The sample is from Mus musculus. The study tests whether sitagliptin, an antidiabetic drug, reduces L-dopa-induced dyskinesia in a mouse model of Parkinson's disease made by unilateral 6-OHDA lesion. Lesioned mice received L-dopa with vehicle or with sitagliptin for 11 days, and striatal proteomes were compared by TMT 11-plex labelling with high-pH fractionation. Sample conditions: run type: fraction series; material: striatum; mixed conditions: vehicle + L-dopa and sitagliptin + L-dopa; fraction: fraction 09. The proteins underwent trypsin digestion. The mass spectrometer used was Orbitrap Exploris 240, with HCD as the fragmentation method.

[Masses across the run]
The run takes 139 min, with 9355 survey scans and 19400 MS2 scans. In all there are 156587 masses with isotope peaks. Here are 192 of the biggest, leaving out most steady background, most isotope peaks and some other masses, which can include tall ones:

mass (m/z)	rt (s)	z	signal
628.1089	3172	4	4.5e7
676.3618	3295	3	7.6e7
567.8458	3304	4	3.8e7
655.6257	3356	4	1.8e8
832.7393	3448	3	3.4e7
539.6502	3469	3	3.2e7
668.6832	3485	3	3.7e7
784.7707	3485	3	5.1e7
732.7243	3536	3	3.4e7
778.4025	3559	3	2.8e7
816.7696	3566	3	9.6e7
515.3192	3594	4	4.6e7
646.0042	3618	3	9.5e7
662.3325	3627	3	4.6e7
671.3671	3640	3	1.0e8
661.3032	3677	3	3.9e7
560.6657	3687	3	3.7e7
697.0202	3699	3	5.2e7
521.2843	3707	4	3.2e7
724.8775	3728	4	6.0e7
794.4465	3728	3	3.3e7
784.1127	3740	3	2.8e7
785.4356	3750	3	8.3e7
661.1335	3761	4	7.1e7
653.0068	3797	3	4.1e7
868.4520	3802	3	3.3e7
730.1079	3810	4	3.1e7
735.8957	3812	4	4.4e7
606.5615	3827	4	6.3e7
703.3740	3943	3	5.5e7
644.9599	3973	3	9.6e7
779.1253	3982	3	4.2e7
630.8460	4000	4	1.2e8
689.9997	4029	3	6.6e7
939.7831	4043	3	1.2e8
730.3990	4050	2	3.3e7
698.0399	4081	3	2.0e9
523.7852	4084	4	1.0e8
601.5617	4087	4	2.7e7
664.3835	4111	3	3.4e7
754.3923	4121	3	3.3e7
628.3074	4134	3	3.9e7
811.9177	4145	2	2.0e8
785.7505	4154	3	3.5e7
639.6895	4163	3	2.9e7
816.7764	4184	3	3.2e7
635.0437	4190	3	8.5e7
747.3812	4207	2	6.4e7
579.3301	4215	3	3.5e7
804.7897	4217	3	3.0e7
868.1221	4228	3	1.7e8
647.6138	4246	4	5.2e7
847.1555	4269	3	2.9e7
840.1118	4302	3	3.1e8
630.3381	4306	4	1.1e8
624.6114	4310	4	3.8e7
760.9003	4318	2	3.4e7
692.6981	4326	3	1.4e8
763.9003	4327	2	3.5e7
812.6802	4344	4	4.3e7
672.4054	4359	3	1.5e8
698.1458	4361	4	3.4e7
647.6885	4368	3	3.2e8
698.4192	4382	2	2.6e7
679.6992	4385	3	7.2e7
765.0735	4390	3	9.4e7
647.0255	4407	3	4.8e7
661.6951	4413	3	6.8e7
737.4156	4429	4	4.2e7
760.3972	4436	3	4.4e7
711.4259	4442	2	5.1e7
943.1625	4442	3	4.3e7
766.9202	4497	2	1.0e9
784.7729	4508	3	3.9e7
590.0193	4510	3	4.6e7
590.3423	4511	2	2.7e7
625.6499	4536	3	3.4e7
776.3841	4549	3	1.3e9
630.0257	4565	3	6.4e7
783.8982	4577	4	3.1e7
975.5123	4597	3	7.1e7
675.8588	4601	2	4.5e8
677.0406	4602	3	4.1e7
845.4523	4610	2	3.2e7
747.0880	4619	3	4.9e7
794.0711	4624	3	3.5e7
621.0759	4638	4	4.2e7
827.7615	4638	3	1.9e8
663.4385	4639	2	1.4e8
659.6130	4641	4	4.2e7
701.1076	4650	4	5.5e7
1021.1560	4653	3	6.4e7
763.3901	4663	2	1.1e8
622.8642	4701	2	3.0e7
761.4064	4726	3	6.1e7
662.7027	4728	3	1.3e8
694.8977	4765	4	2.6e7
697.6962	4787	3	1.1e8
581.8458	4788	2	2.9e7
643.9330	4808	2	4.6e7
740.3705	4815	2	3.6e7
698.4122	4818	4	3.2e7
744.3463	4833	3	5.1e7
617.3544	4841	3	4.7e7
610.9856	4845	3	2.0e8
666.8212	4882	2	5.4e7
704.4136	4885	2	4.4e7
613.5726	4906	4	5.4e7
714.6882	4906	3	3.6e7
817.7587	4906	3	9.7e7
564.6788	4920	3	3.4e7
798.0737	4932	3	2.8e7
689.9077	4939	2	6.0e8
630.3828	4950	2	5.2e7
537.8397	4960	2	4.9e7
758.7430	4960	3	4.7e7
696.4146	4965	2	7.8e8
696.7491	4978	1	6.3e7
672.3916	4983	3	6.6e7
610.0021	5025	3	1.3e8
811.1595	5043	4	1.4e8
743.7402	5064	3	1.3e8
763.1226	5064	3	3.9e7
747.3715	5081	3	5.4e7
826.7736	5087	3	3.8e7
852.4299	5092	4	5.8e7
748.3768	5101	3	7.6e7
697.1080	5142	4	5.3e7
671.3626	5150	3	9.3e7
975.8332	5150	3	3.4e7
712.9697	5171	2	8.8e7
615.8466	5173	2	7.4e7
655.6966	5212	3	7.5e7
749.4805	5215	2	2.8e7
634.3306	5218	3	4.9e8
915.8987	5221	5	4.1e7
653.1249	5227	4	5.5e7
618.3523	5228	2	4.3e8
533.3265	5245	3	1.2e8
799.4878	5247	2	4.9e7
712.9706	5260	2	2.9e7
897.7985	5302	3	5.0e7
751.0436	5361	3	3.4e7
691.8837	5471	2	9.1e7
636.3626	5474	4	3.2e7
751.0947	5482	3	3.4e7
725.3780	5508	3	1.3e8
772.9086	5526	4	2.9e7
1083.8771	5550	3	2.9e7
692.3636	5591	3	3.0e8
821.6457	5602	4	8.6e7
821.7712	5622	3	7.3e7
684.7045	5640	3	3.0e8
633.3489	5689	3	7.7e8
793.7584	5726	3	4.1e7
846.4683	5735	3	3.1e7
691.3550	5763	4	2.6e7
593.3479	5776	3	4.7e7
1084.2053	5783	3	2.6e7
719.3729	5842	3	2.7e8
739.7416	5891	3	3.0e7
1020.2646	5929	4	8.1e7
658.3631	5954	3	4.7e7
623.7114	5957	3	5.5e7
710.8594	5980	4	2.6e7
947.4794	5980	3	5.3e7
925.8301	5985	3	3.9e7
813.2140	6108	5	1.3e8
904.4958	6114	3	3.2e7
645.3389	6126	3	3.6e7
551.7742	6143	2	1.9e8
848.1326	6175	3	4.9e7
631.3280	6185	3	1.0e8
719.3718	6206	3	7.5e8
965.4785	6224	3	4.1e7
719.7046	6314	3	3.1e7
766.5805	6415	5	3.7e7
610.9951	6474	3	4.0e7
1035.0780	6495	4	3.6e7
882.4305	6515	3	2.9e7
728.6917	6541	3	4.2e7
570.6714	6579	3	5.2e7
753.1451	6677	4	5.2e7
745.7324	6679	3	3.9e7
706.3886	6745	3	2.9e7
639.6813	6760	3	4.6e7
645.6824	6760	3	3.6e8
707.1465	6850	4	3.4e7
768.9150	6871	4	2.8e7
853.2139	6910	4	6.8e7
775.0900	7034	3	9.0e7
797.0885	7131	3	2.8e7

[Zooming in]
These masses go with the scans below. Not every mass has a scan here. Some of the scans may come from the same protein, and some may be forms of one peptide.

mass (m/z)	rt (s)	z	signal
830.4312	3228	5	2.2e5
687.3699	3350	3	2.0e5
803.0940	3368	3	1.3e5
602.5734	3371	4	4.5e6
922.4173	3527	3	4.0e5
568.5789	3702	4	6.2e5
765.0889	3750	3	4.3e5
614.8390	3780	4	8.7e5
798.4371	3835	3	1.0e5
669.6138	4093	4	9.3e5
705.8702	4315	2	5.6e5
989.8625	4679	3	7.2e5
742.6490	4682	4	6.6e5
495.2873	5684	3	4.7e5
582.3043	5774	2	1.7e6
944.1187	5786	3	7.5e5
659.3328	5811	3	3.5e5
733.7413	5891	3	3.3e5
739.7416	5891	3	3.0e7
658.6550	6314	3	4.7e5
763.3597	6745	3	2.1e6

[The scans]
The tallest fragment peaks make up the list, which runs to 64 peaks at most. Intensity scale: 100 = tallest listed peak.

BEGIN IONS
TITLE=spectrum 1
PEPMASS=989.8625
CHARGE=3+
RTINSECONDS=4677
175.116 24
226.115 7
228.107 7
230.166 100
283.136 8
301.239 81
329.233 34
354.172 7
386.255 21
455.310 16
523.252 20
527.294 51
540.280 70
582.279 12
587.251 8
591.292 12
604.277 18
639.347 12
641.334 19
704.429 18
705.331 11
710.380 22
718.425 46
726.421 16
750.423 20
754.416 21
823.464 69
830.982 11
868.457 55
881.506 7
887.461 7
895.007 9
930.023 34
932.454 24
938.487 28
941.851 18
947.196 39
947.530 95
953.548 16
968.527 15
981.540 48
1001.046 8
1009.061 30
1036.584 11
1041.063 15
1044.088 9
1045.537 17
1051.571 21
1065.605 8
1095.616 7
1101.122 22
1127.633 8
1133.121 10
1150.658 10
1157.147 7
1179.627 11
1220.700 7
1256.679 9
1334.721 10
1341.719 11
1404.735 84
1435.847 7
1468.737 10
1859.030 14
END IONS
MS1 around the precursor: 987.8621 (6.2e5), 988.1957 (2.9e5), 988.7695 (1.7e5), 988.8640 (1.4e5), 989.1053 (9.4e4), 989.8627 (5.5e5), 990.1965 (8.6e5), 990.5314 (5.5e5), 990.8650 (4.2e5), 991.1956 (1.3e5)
Proposed sequence: (tmt)-VM(ox)DNLNLPK(tmt)PQQIDIAVPANM(ox)R - highly likely
Protein: Persulfide dioxygenase ETHE1, mitochondrial (Ethe1, Q9DCM0)
Peak annotations: 175.116 = y1+, 230.166 = whole tag, 301.239 = a1+, 329.233 = b1+, 527.294 = b3-CH4SO+, 540.280 = y5-CH4SO+, 587.251 = y5-NH3+, 591.292 = b3+, 604.277 = y5+, 639.347 = y6-CH4SO+, 641.334 = b4-CH4SO+, 705.331 = b4+, 710.380 = y7-CH4SO+, 750.423 = b9++, 754.416 = b5-CH4SO+, 823.464 = y8-CH4SO+, 868.457 = b6-CH4SO+, 887.461 = y8+, 932.454 = b6+, 938.487 = y9-CH4SO+, 968.527 = p-CH4SO+++, 981.540 = b7-CH4SO+, 1041.063 = b14++, 1045.537 = b7+, 1051.571 = y10-CH4SO+, 1133.121 = b16++, 1179.627 = y11-CH4SO+, 1404.735 = y13-CH4SO+, 1435.847 = b9-CH4SO+, 1468.737 = y13+, 1859.030 = y15-CH4SO+

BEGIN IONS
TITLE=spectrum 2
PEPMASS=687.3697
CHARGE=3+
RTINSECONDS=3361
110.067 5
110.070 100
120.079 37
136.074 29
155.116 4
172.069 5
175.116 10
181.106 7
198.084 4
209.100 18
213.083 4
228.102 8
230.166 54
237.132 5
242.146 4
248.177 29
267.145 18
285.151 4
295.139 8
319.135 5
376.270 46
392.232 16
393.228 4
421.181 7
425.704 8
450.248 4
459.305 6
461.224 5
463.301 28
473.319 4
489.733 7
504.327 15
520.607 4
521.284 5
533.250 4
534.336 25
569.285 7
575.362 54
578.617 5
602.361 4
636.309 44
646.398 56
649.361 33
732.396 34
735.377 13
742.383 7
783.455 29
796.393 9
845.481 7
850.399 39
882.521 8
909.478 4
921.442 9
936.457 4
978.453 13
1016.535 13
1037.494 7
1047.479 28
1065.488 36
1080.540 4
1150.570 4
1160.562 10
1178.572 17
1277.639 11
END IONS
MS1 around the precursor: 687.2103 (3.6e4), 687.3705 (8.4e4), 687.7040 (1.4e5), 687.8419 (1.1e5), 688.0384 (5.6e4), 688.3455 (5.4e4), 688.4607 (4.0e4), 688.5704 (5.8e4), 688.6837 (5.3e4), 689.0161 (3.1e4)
Proposed sequence: (tmt)-YGADVDAGSIVHAAQK(tmt) - almost certain
Protein: Protein phosphatase 1 regulatory subunit 29 (Elfn2, Q68FM6)
Peak annotations: 110.070 = imm(H), 136.074 = imm(Y), 181.106 = int HA-CO, 209.100 = int HA, 230.166 = whole tag, 237.132 = int VH, 376.270 = y1+, 392.232 = y5++, 393.228 = b1+, 450.248 = b2+, 504.327 = y2+, 521.284 = b3+, 575.362 = y3+, 636.309 = b4+, 646.398 = y4+, 735.377 = b5+, 783.455 = y5+, 850.399 = b6+, 882.521 = y6+, 921.442 = b7+, 978.453 = b8+, 1037.494 = a9+, 1047.479 = b9-H2O+, 1065.488 = b9+, 1150.570 = a10+, 1160.562 = b10-H2O+, 1178.572 = b10+, 1277.639 = b11+

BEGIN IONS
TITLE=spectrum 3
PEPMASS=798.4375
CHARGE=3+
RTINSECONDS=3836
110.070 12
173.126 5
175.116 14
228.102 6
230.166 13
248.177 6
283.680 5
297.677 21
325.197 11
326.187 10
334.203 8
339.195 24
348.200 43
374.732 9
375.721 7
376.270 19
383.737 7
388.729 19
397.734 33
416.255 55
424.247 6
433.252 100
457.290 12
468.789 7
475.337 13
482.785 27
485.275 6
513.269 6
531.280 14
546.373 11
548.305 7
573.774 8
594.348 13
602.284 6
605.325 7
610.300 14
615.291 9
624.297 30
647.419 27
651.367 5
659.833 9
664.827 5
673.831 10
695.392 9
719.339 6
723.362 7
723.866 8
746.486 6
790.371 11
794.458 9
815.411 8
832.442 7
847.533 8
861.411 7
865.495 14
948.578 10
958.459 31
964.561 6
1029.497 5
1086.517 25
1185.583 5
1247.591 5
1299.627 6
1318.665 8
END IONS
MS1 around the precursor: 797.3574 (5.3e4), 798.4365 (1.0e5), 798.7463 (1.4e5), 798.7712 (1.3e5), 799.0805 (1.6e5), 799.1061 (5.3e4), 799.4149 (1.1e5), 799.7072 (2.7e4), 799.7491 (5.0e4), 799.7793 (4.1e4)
Proposed sequence: (tmt)-DRTVMPC(cam)GTVVTTVTAVK(tmt) - almost certain
Protein: C2 domain-containing protein 2 (C2cd2, E9Q3C1)
Peak annotations: 230.166 = whole tag, 376.270 = y1+, 475.337 = y2+, 546.373 = y3+, 573.774 = b8++, 615.291 = b9-H2O++, 624.297 = b9++, 647.419 = y4+, 664.827 = b10-H2O++, 673.831 = b10++, 723.362 = b11++, 723.866 = b11++ isotope, 746.486 = y5+, 815.411 = b13-H2O++, 832.442 = b5+, 847.533 = y6+, 948.578 = y7+, 1247.591 = b9+

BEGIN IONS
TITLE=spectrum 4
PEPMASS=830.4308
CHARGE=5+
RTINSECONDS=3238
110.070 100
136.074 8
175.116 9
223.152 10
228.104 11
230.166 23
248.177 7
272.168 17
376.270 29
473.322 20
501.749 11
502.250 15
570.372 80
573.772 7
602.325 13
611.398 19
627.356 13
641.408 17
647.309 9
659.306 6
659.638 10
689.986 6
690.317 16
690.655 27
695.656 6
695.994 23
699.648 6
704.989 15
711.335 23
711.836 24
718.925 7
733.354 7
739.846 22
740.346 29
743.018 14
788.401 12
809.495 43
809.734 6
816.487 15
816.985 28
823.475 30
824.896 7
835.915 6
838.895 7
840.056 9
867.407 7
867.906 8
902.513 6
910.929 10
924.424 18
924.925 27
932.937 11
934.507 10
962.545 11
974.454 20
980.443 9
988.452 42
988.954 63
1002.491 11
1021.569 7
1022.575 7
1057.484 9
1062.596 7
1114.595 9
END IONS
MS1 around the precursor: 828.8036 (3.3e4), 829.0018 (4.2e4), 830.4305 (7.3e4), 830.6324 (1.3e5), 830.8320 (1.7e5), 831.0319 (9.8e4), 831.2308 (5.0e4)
Proposed sequence: (tmt)-GSIDREDGSFQGPTGNQHIYQPVGK(tmt)PDPAAPPK(tmt) - almost certain
Protein: Focal adhesion kinase 1 (Ptk2, P34152)
Peak annotations: 110.070 = imm(H), 136.074 = imm(Y), 230.166 = whole tag, 376.270 = y1+, 473.322 = y2+, 501.749 = b7++, 570.372 = y3+, 573.772 = b9++, 602.325 = b4+, 611.398 = int PVGK(tmt), 627.356 = int GK(tmt)PD, 641.408 = y4+, 647.309 = b10++, 704.989 = b18+++, 711.335 = b11++, 711.836 = b11++ isotope, 739.846 = b12++, 740.346 = b12++ isotope, 809.495 = y6+, 816.487 = y12++, 816.985 = y12++ isotope, 823.475 = int PVGK(tmt)PD, 838.895 = b14++, 867.407 = b15++, 867.906 = b15++ isotope, 924.424 = b16++, 924.925 = b16++ isotope, 988.452 = b17++, 988.954 = b17++ isotope, 1002.491 = b7+, 1021.569 = y8+, 1022.575 = y8+ isotope

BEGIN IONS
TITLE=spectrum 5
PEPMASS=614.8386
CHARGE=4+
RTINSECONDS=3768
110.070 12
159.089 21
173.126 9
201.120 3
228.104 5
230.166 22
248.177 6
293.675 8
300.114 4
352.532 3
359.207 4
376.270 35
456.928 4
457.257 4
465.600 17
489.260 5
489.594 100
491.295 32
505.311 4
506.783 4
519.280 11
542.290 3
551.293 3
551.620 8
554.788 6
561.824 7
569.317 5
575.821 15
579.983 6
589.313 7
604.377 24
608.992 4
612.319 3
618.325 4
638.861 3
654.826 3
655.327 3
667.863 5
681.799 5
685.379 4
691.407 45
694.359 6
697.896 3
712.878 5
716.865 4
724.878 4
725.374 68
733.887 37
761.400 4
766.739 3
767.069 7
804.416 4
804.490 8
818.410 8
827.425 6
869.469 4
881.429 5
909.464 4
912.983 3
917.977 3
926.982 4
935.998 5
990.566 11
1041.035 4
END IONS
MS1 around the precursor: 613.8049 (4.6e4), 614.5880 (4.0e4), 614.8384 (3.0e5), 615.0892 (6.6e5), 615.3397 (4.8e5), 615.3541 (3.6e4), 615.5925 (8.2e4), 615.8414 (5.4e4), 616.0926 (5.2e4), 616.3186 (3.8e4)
Proposed sequence: (tmt)-EARPTNRLPSDWLSLDK(tmt) - almost certain
Protein: AP-4 complex accessory subunit RUSC2 (Rusc2, Q80U22)
Peak annotations: 159.089 = imm(W), 173.126 = int LS-CO, 201.120 = int LS, 230.166 = whole tag, 293.675 = b3++, 300.114 = int PSD, 359.207 = b1+, 376.270 = y1+, 489.594 = b11+++, 491.295 = y2+, 519.280 = b7-NH3++, 551.620 = b12+++, 569.317 = b3-NH3+, 575.821 = b8-NH3++, 589.313 = b13+++, 604.377 = y3+, 618.325 = b14+++, 667.863 = b10-NH3++, 691.407 = y4+, 694.359 = b16+++, 724.878 = b11-H2O++, 725.374 = b11-NH3++, 733.887 = b11++, 804.490 = y5+, 818.410 = b12-NH3++, 917.977 = b14-H2O++, 926.982 = b14++, 935.998 = y14++, 990.566 = y6+, 1041.035 = b16++

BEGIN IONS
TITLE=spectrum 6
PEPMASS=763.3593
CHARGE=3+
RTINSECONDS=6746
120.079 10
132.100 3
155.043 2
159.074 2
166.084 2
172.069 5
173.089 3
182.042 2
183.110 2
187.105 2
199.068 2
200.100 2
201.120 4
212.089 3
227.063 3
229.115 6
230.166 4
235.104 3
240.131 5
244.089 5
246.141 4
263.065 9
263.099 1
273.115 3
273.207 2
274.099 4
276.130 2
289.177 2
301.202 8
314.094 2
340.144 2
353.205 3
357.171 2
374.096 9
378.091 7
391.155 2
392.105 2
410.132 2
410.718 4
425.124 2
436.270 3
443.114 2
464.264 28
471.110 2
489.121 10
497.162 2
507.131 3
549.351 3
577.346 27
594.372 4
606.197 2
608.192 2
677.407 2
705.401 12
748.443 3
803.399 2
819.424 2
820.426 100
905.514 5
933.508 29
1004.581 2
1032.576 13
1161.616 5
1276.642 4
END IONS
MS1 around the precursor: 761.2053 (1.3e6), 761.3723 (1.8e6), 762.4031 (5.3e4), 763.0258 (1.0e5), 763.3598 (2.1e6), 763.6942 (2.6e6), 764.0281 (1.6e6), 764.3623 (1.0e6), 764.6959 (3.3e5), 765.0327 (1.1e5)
Proposed sequence: (tmt)-AYLQDLVEDM(ox)DFQATGNI - almost certain
Protein: Interferon regulatory factor 3 (Irf3, P70671)
Peak annotations: 120.079 = imm(F), 132.100 = y1+, 159.074 = int TG, 172.069 = int GN, 173.089 = int AT, 200.100 = int QA, 229.115 = y2-NH3+, 230.166 = whole tag, 235.104 = int DF-CO, 244.089 = int QD, 246.141 = y2+, 263.065 = int DM(ox), 263.099 = int DF, 273.115 = int TGN, 273.207 = a1+, 276.130 = int FQ, 301.202 = b1+, 357.171 = int LQD, 374.096 = int EDM(ox)-H2O, 378.091 = int DM(ox)D, 391.155 = int DFQ, 392.105 = int EDM(ox), 410.132 = int M(ox)DF, 436.270 = a2+, 464.264 = b2+, 507.131 = int EDM(ox)D, 549.351 = a3+, 577.346 = b3+, 677.407 = a4+, 705.401 = b4+, 803.399 = b5-NH3+, 820.426 = b5+, 905.514 = a6+, 933.508 = b6+, 1004.581 = a7+, 1032.576 = b7+, 1161.616 = b8+, 1276.642 = b9+

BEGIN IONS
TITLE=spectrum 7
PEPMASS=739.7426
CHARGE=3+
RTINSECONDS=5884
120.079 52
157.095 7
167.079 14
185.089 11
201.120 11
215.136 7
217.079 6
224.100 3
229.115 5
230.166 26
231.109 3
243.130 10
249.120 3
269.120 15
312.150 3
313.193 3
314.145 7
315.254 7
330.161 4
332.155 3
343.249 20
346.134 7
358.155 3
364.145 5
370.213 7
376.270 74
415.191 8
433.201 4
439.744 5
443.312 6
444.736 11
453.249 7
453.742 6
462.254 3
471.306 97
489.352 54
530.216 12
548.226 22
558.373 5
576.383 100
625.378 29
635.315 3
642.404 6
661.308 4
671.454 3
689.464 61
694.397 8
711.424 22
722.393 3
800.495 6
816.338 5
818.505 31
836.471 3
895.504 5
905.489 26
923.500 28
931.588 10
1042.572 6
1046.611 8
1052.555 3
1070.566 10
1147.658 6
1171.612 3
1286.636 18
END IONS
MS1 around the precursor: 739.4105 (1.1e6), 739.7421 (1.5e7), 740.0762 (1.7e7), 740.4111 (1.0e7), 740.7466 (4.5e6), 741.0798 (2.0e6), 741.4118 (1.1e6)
Proposed sequence: (tmt)-IQPGNPSFTDLELSLK(tmt) - almost certain
Protein: AP complex subunit beta (Ap1b1, Q8CC13)
Peak annotations: 120.079 = imm(F), 157.095 = int PS-CO, 167.079 = int PS-H2O, 185.089 = int PS, 201.120 = int LS, 215.136 = int LE-CO, 217.079 = int TD, 229.115 = int DL, 230.166 = whole tag, 231.109 = int FT-H2O, 243.130 = int LE, 249.120 = int FT, 269.120 = int PGN, 312.150 = int TDL-H2O, 314.145 = int PSF-H2O, 315.254 = a1+, 330.161 = int TDL, 332.155 = int PSF, 343.249 = b1+, 346.134 = int FTD-H2O, 358.155 = int DLE, 364.145 = int FTD, 376.270 = y1+, 433.201 = int PSFT, 443.312 = a2+, 471.306 = b2+, 489.352 = y2+, 548.226 = int PSFTD, 558.373 = y3-H2O+, 576.383 = y3+, 625.378 = b4+, 661.308 = int PSFTDL, 671.454 = y4-H2O+, 689.464 = y4+, 722.393 = b5-NH3+, 800.495 = y5-H2O+, 818.505 = y5+, 836.471 = b6+, 895.504 = a7+, 905.489 = b7-H2O+, 923.500 = b7+, 931.588 = y6+, 1042.572 = a8+, 1046.611 = y7+, 1052.555 = b8-H2O+, 1070.566 = b8+, 1147.658 = y8+, 1171.612 = b9+, 1286.636 = b10+

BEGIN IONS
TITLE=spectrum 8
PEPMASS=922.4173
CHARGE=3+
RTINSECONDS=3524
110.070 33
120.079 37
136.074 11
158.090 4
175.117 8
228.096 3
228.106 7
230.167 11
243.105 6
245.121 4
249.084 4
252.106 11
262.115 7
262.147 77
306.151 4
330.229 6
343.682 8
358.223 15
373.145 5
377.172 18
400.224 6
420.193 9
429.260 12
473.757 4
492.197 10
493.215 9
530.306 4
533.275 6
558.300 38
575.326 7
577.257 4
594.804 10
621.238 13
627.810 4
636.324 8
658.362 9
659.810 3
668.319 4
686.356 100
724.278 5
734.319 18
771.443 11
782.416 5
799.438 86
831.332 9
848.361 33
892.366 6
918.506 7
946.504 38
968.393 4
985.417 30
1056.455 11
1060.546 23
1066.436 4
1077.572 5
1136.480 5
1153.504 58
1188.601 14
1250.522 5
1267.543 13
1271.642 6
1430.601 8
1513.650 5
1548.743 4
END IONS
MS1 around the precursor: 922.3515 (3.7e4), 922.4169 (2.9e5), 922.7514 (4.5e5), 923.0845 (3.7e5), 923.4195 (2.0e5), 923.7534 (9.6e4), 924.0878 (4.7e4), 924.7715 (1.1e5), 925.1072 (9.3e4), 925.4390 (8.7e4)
Proposed sequence: (tmt)-QAEQLFNQM(ox)YNPAHNIEDDSR - almost certain
Protein: ELKS/RAB6-interacting/CAST family member 2 (Erc2, Q3UHT7)
Peak annotations: 110.070 = imm(H), 120.079 = imm(F), 136.074 = imm(Y), 158.090 = y1-NH3+, 175.117 = y1+, 230.167 = whole tag, 243.105 = int NQ, 245.121 = y2-NH3+, 252.106 = int HN, 262.115 = int FN, 262.147 = y2+, 306.151 = int PAH, 330.229 = a1+, 358.223 = b1+, 377.172 = y3+, 420.193 = int NPAH, 429.260 = b2+, 492.197 = y4+, 493.215 = y8++, 530.306 = a3+, 533.275 = int PAHNI, 558.300 = b3+, 577.257 = y10++, 621.238 = y5+, 658.362 = a4+, 686.356 = b4+, 734.319 = y6+, 771.443 = a5+, 782.416 = b5-NH3+, 799.438 = b5+, 831.332 = y7-NH3+, 848.361 = y7+, 918.506 = a6+, 946.504 = b6+, 968.393 = y8-NH3+, 985.417 = y8+, 1056.455 = y9+, 1060.546 = b7+, 1136.480 = y10-NH3+, 1153.504 = y10+, 1188.601 = b8+, 1250.522 = y11-NH3+, 1267.543 = y11+, 1271.642 = b9-CH4SO+, 1430.601 = y12+, 1513.650 = y13-CH4SO+, 1548.743 = b11-CH4SO+

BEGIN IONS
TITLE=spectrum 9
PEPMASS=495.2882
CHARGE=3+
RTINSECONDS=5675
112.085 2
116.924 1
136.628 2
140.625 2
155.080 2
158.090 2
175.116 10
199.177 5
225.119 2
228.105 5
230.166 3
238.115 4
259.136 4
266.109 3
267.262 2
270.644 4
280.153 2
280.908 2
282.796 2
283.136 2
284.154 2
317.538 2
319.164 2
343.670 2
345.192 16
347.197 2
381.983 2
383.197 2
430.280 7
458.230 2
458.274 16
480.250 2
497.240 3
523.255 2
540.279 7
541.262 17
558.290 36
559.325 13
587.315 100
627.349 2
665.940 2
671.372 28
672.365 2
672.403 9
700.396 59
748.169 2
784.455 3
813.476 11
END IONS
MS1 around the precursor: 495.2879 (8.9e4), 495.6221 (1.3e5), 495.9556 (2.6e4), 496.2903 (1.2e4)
Proposed sequence: (tmt)-DLELLIQT(-h2o)ATR - highly likely
Protein: Nucleobindin-1 (Nucb1, Q02819)
Peak annotations: 112.085 = imm(R-NH3), 155.080 = int T(-h2o)A, 158.090 = y1-NH3+, 175.116 = y1+, 230.166 = whole tag, 259.136 = y2-NH3+, 270.644 = y5-H2O++, 283.136 = int QT(-h2o)A, 345.192 = b1+, 347.197 = y3+, 430.280 = a2+, 458.274 = b2+, 540.279 = y5-H2O+, 541.262 = y5-NH3+, 558.290 = y5+, 559.325 = a3+, 587.315 = b3+, 671.372 = y6+, 672.403 = a4+, 700.396 = b4+, 784.455 = y7+, 813.476 = b5+

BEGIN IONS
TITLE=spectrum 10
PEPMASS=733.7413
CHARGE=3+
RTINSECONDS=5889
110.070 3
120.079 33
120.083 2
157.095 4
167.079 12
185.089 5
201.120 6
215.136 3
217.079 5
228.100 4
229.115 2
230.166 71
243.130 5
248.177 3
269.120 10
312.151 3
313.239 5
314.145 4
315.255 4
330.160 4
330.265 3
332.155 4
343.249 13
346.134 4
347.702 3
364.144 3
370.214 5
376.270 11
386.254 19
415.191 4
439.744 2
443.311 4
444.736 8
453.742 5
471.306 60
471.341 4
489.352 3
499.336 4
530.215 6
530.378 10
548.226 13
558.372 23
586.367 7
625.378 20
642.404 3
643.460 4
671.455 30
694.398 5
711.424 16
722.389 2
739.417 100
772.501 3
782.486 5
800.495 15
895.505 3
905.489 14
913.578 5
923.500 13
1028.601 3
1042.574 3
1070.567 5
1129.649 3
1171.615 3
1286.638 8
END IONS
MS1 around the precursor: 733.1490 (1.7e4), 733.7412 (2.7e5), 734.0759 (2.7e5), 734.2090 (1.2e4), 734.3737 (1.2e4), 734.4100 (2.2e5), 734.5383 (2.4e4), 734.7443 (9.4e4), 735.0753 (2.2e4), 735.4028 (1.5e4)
Relative to scan 7, this peptide measures about 18.00 Da lighter. Recurring here: that scan's b2+, b4+, b7+, b8+, b9+, b10+, y1+ and y2+. Shifted by that mass: scan 7's y3+ to 558.372, y4+ to 671.455, y5+ to 800.495, y6+ to 913.578, y7+ to 1028.601.
Proposed sequence: (tmt)-IQPGNPSFTDLELS(-h2o)LK(tmt) - highly likely
Protein: AP complex subunit beta (Ap1b1, Q8CC13)
Peak annotations: 120.079 = imm(F), 157.095 = int PS-CO, 167.079 = int PS-H2O, 185.089 = int PS, 201.120 = int DL-CO, 215.136 = int LE-CO, 217.079 = int TD, 229.115 = int DL, 230.166 = whole tag, 243.130 = int LE, 269.120 = int PGN, 312.151 = int ELS(-h2o), 314.145 = int PSF-H2O, 315.255 = a1+, 330.160 = int TDL, 332.155 = int PSF, 343.249 = b1+, 346.134 = int FTD-H2O, 364.144 = int FTD, 376.270 = y1+, 443.311 = a2+, 471.306 = b2+, 471.341 = y2-H2O+, 489.352 = y2+, 548.226 = int PSFTD, 558.372 = y3+, 625.378 = b4+, 671.455 = y4+, 711.424 = a5+, 722.389 = b5-NH3+, 739.417 = b5+, 782.486 = y5-H2O+, 800.495 = y5+, 895.505 = a7+, 905.489 = b7-H2O+, 913.578 = y6+, 923.500 = b7+, 1028.601 = y7+, 1042.574 = a8+, 1070.567 = b8+, 1129.649 = y8+, 1171.615 = b9+, 1286.638 = b10+

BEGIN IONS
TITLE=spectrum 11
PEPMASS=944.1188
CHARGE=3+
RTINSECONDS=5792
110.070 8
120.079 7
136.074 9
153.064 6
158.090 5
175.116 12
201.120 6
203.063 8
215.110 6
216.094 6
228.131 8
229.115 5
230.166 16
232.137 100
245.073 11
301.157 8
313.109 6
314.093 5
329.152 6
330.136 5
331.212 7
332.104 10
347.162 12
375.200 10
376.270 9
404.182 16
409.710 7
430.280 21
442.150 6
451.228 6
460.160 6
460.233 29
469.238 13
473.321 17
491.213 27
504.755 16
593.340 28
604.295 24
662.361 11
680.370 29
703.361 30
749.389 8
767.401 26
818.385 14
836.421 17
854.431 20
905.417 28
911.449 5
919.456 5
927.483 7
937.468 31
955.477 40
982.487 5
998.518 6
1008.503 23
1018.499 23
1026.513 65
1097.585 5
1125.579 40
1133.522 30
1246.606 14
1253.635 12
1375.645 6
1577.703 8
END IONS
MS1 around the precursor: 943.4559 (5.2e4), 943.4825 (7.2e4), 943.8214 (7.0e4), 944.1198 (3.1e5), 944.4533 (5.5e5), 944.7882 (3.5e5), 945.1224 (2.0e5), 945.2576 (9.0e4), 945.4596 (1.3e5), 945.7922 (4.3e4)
Proposed sequence: (tmt)-TVYSSSTAVQSDEIDLSDVLSGN(deam)GR - almost certain
Protein: Dual E2 ubiquitin-conjugating enzyme/E3 ubiquitin-protein ligase BIRC6 (Birc6, O88738)
Peak annotations: 136.074 = imm(Y), 158.090 = y1-NH3+, 175.116 = y1+, 201.120 = int LS, 203.063 = int SD, 215.110 = y2-NH3+, 216.094 = int QS, 228.131 = int VQ, 229.115 = int ID, 230.166 = whole tag, 232.137 = y2+, 245.073 = int DE, 314.093 = int SDE-H2O, 329.152 = y3-H2O+, 330.136 = y3-NH3+, 331.212 = b1+, 332.104 = int SDE, 347.162 = y3+, 404.182 = y4+, 430.280 = b2+, 460.160 = int QSDE, 491.213 = y5+, 593.340 = b3+, 604.295 = y6+, 662.361 = b4-H2O+, 680.370 = b4+, 703.361 = y7+, 749.389 = b5-H2O+, 767.401 = b5+, 818.385 = y8+, 836.421 = b6-H2O+, 854.431 = b6+, 905.417 = y9+, 927.483 = a7+, 937.468 = b7-H2O+, 955.477 = b7+, 998.518 = a8+, 1008.503 = b8-H2O+, 1018.499 = y10+, 1026.513 = b8+, 1097.585 = a9+, 1125.579 = b9+, 1133.522 = y11+, 1246.606 = y12+, 1253.635 = b10+, 1375.645 = y13+, 1577.703 = y15+

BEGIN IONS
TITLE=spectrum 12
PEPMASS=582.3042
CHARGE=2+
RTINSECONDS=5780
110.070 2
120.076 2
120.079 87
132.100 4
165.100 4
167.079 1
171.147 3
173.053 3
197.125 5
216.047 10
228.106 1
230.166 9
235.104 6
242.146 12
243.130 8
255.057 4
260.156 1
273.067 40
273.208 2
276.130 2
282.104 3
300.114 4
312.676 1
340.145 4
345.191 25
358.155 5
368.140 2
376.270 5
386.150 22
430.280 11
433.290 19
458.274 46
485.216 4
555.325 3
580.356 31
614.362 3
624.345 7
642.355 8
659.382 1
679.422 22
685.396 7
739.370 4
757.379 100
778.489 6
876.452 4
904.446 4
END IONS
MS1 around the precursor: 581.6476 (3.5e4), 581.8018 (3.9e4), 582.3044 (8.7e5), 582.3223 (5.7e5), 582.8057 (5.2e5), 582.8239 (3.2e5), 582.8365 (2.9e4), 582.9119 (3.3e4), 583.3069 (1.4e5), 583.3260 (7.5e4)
Proposed sequence: (tmt)-DLPSDFQL - almost certain
Protein: Dual E2 ubiquitin-conjugating enzyme/E3 ubiquitin-protein ligase BIRC6 (Birc6, O88738)
Peak annotations: 120.079 = imm(F), 132.100 = y1+, 230.166 = whole tag, 242.146 = y2-H2O+, 243.130 = y2-NH3+, 260.156 = y2+, 276.130 = int FQ, 282.104 = int PSD-H2O, 300.114 = int PSD, 345.191 = b1+, 430.280 = a2+, 458.274 = b2+, 555.325 = b3+, 614.362 = a4+, 624.345 = b4-H2O+, 642.355 = b4+, 739.370 = b5-H2O+, 757.379 = b5+, 876.452 = a6+, 904.446 = b6+

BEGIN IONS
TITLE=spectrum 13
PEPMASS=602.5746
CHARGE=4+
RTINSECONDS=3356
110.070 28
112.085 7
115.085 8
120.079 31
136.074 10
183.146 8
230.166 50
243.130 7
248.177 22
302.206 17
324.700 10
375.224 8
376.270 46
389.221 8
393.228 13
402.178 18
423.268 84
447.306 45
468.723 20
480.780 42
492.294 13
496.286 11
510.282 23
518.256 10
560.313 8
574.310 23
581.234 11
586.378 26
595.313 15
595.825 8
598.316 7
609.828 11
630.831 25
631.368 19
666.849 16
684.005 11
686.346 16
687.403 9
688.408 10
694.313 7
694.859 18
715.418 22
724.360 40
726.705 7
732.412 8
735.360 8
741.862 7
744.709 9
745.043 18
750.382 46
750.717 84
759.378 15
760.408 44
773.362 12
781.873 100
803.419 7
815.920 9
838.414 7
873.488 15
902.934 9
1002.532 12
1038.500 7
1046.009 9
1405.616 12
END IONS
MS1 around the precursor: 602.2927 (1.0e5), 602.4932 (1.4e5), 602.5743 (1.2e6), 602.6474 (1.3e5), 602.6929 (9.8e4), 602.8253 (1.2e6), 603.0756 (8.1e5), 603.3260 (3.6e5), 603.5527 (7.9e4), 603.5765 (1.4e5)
Proposed sequence: (tmt)-YVRELEQANDDLERAK(tmt) - almost certain
Protein: Nuclear distribution protein nudE-like 1 (Ndel1, Q9ERR1)
Peak annotations: 112.085 = imm(R-NH3), 136.074 = imm(Y), 230.166 = whole tag, 243.130 = int EL, 302.206 = y3++, 324.700 = b3++, 376.270 = y1+, 389.221 = b4++, 393.228 = b1+, 423.268 = y5++, 447.306 = y2+, 480.780 = y6++, 492.294 = b2+, 510.282 = b6++, 574.310 = b7++, 586.378 = y3-NH3+, 595.313 = y8++, 598.316 = p-NH3++++, 609.828 = b8++, 630.831 = y9++, 631.368 = b3-NH3+, 666.849 = b9++, 686.346 = y10-NH3++, 694.859 = y10++, 715.418 = y4-NH3+, 724.360 = b10++, 750.382 = y11-H2O++, 759.378 = y11++, 760.408 = b4-NH3+, 773.362 = b11-NH3++, 781.873 = b11++, 815.920 = y12++, 838.414 = b12++, 873.488 = b5-NH3+, 902.934 = b13++, 1002.532 = b6-NH3+

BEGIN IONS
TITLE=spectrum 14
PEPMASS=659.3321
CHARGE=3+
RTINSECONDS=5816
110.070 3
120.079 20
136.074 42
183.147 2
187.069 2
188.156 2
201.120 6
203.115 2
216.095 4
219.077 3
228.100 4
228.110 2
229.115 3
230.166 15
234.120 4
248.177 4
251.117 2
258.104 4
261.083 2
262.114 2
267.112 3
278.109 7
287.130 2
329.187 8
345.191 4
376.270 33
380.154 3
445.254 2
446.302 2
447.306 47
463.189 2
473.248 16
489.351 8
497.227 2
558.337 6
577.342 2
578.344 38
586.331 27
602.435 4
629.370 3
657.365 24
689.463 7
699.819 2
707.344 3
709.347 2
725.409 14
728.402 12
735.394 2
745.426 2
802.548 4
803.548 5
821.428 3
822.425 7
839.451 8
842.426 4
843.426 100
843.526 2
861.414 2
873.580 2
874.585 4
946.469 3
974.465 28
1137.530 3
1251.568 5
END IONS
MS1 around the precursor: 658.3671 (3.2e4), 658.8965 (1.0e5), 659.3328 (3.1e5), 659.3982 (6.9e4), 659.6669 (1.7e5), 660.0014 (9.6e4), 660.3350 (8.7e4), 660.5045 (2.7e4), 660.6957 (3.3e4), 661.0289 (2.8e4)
Proposed sequence: (tmt)-DQLAADMYNFMAK(tmt) - almost certain
Protein: Rho GTPase-activating protein 17 (Arhgap17, Q3UIA2)
Peak annotations: 120.079 = imm(F), 136.074 = imm(Y), 187.069 = int AD, 230.166 = whole tag, 234.120 = int NF-CO, 258.104 = int AAD, 262.114 = int NF, 278.109 = int YN, 345.191 = b1+, 376.270 = y1+, 445.254 = a2+, 447.306 = y2+, 473.248 = b2+, 558.337 = a3+, 578.344 = y3+, 586.331 = b3+, 629.370 = a4+, 657.365 = b4+, 725.409 = y4+, 728.402 = b5+, 822.425 = y5-NH3+, 839.451 = y5+, 843.426 = b6+, 946.469 = a7+, 974.465 = b7+, 1137.530 = b8+, 1251.568 = b9+

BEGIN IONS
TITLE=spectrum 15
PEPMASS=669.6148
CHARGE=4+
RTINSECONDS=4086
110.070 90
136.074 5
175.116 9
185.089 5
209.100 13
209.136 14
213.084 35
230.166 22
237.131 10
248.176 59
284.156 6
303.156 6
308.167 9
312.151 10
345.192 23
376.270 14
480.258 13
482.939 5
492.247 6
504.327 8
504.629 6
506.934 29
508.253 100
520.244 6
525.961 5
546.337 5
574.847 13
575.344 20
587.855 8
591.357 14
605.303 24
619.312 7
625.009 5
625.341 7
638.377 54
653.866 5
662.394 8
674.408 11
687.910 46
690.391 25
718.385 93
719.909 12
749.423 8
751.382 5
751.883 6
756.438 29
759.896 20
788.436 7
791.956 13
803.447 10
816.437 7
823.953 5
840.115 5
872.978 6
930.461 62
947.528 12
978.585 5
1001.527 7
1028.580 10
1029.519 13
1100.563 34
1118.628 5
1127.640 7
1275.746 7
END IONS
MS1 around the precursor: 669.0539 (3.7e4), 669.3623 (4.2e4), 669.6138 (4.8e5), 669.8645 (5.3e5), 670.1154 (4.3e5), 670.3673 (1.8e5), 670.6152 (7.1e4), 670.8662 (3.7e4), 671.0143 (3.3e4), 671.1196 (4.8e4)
Proposed sequence: (tmt)-K(tmt)SENLRGC(cam)DLLQEVSVTIR - highly likely
Protein: Dual E2 ubiquitin-conjugating enzyme/E3 ubiquitin-protein ligase BIRC6 (Birc6, O88738)
Peak annotations: 175.116 = y1+, 230.166 = whole tag, 506.934 = b9+++, 575.344 = y5+, 625.009 = b12+++, 625.341 = b12+++ isotope, 674.408 = y6+, 751.382 = b9-NH3++, 751.883 = b9-NH3++ isotope, 759.896 = b9++, 803.447 = y7+, 816.437 = b10++, 872.978 = b11++, 1001.527 = b13++

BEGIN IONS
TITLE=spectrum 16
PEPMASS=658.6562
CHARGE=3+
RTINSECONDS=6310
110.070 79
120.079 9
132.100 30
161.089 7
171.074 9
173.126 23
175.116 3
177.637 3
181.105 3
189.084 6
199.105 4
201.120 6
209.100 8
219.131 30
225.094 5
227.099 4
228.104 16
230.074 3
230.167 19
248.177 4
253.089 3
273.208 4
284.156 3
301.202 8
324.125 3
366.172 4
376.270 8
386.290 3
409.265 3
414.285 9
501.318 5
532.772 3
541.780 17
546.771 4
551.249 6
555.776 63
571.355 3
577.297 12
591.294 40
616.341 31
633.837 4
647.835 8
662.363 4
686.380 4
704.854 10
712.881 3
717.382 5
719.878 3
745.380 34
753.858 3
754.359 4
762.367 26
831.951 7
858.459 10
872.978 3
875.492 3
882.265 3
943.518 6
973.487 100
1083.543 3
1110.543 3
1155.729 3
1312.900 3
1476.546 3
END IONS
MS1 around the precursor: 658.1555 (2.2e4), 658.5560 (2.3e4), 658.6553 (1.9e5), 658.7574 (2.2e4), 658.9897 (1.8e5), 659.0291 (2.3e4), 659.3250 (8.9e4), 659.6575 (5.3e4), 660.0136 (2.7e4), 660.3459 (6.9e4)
Proposed sequence: (tmt)-AISDELDHALNDMTSI - highly likely
Protein: Tropomyosin alpha-3 chain (Tpm3, P21107)
Peak annotations: 110.070 = imm(H), 132.100 = y1+, 161.089 = int TS-CO, 171.074 = int TS-H2O, 181.105 = int HA-CO, 189.084 = int TS, 201.120 = y2-H2O+, 209.100 = int HA, 219.131 = y2+, 225.094 = int DH-CO, 230.074 = int ND, 230.167 = whole tag, 253.089 = int DH, 273.208 = a1+, 301.202 = b1+, 324.125 = int DHA, 366.172 = int LDH, 386.290 = a2+, 414.285 = b2+, 501.318 = b3+, 546.771 = b8-H2O++, 555.776 = b8++, 591.294 = b9++, 616.341 = b4+, 647.835 = b10++, 704.854 = b11++, 717.382 = a5+, 745.380 = b5+, 753.858 = b12-NH3++, 754.359 = b12-NH3++ isotope, 762.367 = b12++, 858.459 = b6+, 973.487 = b7+, 1110.543 = b8+

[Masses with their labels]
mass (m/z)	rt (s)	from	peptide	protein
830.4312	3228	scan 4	(tmt)-GSIDREDGSFQGPTGNQHIYQPVGK(tmt)PDPAAPPK(tmt)	Ptk2
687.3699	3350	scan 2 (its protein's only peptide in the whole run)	(tmt)-YGADVDAGSIVHAAQK(tmt)	Elfn2 (rests on one peptide)
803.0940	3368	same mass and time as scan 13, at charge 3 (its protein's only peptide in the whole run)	(tmt)-YVRELEQANDDLERAK(tmt)	Ndel1 (rests on one peptide)
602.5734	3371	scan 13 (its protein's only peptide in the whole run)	(tmt)-YVRELEQANDDLERAK(tmt)	Ndel1 (rests on one peptide)
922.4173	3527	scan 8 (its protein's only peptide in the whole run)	(tmt)-QAEQLFNQM(ox)YNPAHNIEDDSR	Erc2 (rests on one peptide)
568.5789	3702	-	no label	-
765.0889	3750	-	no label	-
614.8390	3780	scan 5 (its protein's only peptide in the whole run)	(tmt)-EARPTNRLPSDWLSLDK(tmt)	Rusc2 (rests on one peptide)
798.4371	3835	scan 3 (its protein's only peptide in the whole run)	(tmt)-DRTVMPC(cam)GTVVTTVTAVK(tmt)	C2cd2 (rests on one peptide)
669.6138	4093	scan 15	(tmt)-K(tmt)SENLRGC(cam)DLLQEVSVTIR	Birc6
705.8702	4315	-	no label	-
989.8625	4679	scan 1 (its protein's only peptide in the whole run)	(tmt)-VM(ox)DNLNLPK(tmt)PQQIDIAVPANM(ox)R	Ethe1 (rests on one peptide)
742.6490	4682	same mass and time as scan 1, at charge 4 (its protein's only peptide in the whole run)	(tmt)-VM(ox)DNLNLPK(tmt)PQQIDIAVPANM(ox)R	Ethe1 (rests on one peptide)
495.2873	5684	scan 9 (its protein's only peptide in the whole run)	(tmt)-DLELLIQT(-h2o)ATR	Nucb1 (rests on one peptide)
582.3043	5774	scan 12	(tmt)-DLPSDFQL	Birc6
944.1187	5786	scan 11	(tmt)-TVYSSSTAVQSDEIDLSDVLSGN(deam)GR	Birc6
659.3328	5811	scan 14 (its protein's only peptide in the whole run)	(tmt)-DQLAADMYNFMAK(tmt)	Arhgap17 (rests on one peptide)
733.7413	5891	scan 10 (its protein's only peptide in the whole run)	(tmt)-IQPGNPSFTDLELS(-h2o)LK(tmt)	Ap1b1 (rests on one peptide)
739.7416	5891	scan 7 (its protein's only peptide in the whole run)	(tmt)-IQPGNPSFTDLELSLK(tmt)	Ap1b1 (rests on one peptide)
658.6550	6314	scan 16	(tmt)-AISDELDHALNDMTSI	Tpm3
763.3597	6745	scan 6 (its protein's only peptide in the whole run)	(tmt)-AYLQDLVEDM(ox)DFQATGNI	Irf3 (rests on one peptide)

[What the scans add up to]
- Scans 11, 12 and 15: 3 peptides of Dual E2 ubiquitin-conjugating enzyme/E3 ubiquitin-protein ligase BIRC6 (Birc6, O88738). These scans cover residues 1291-1309, 1524-1548 and 4875-4882 of its 4882 residues.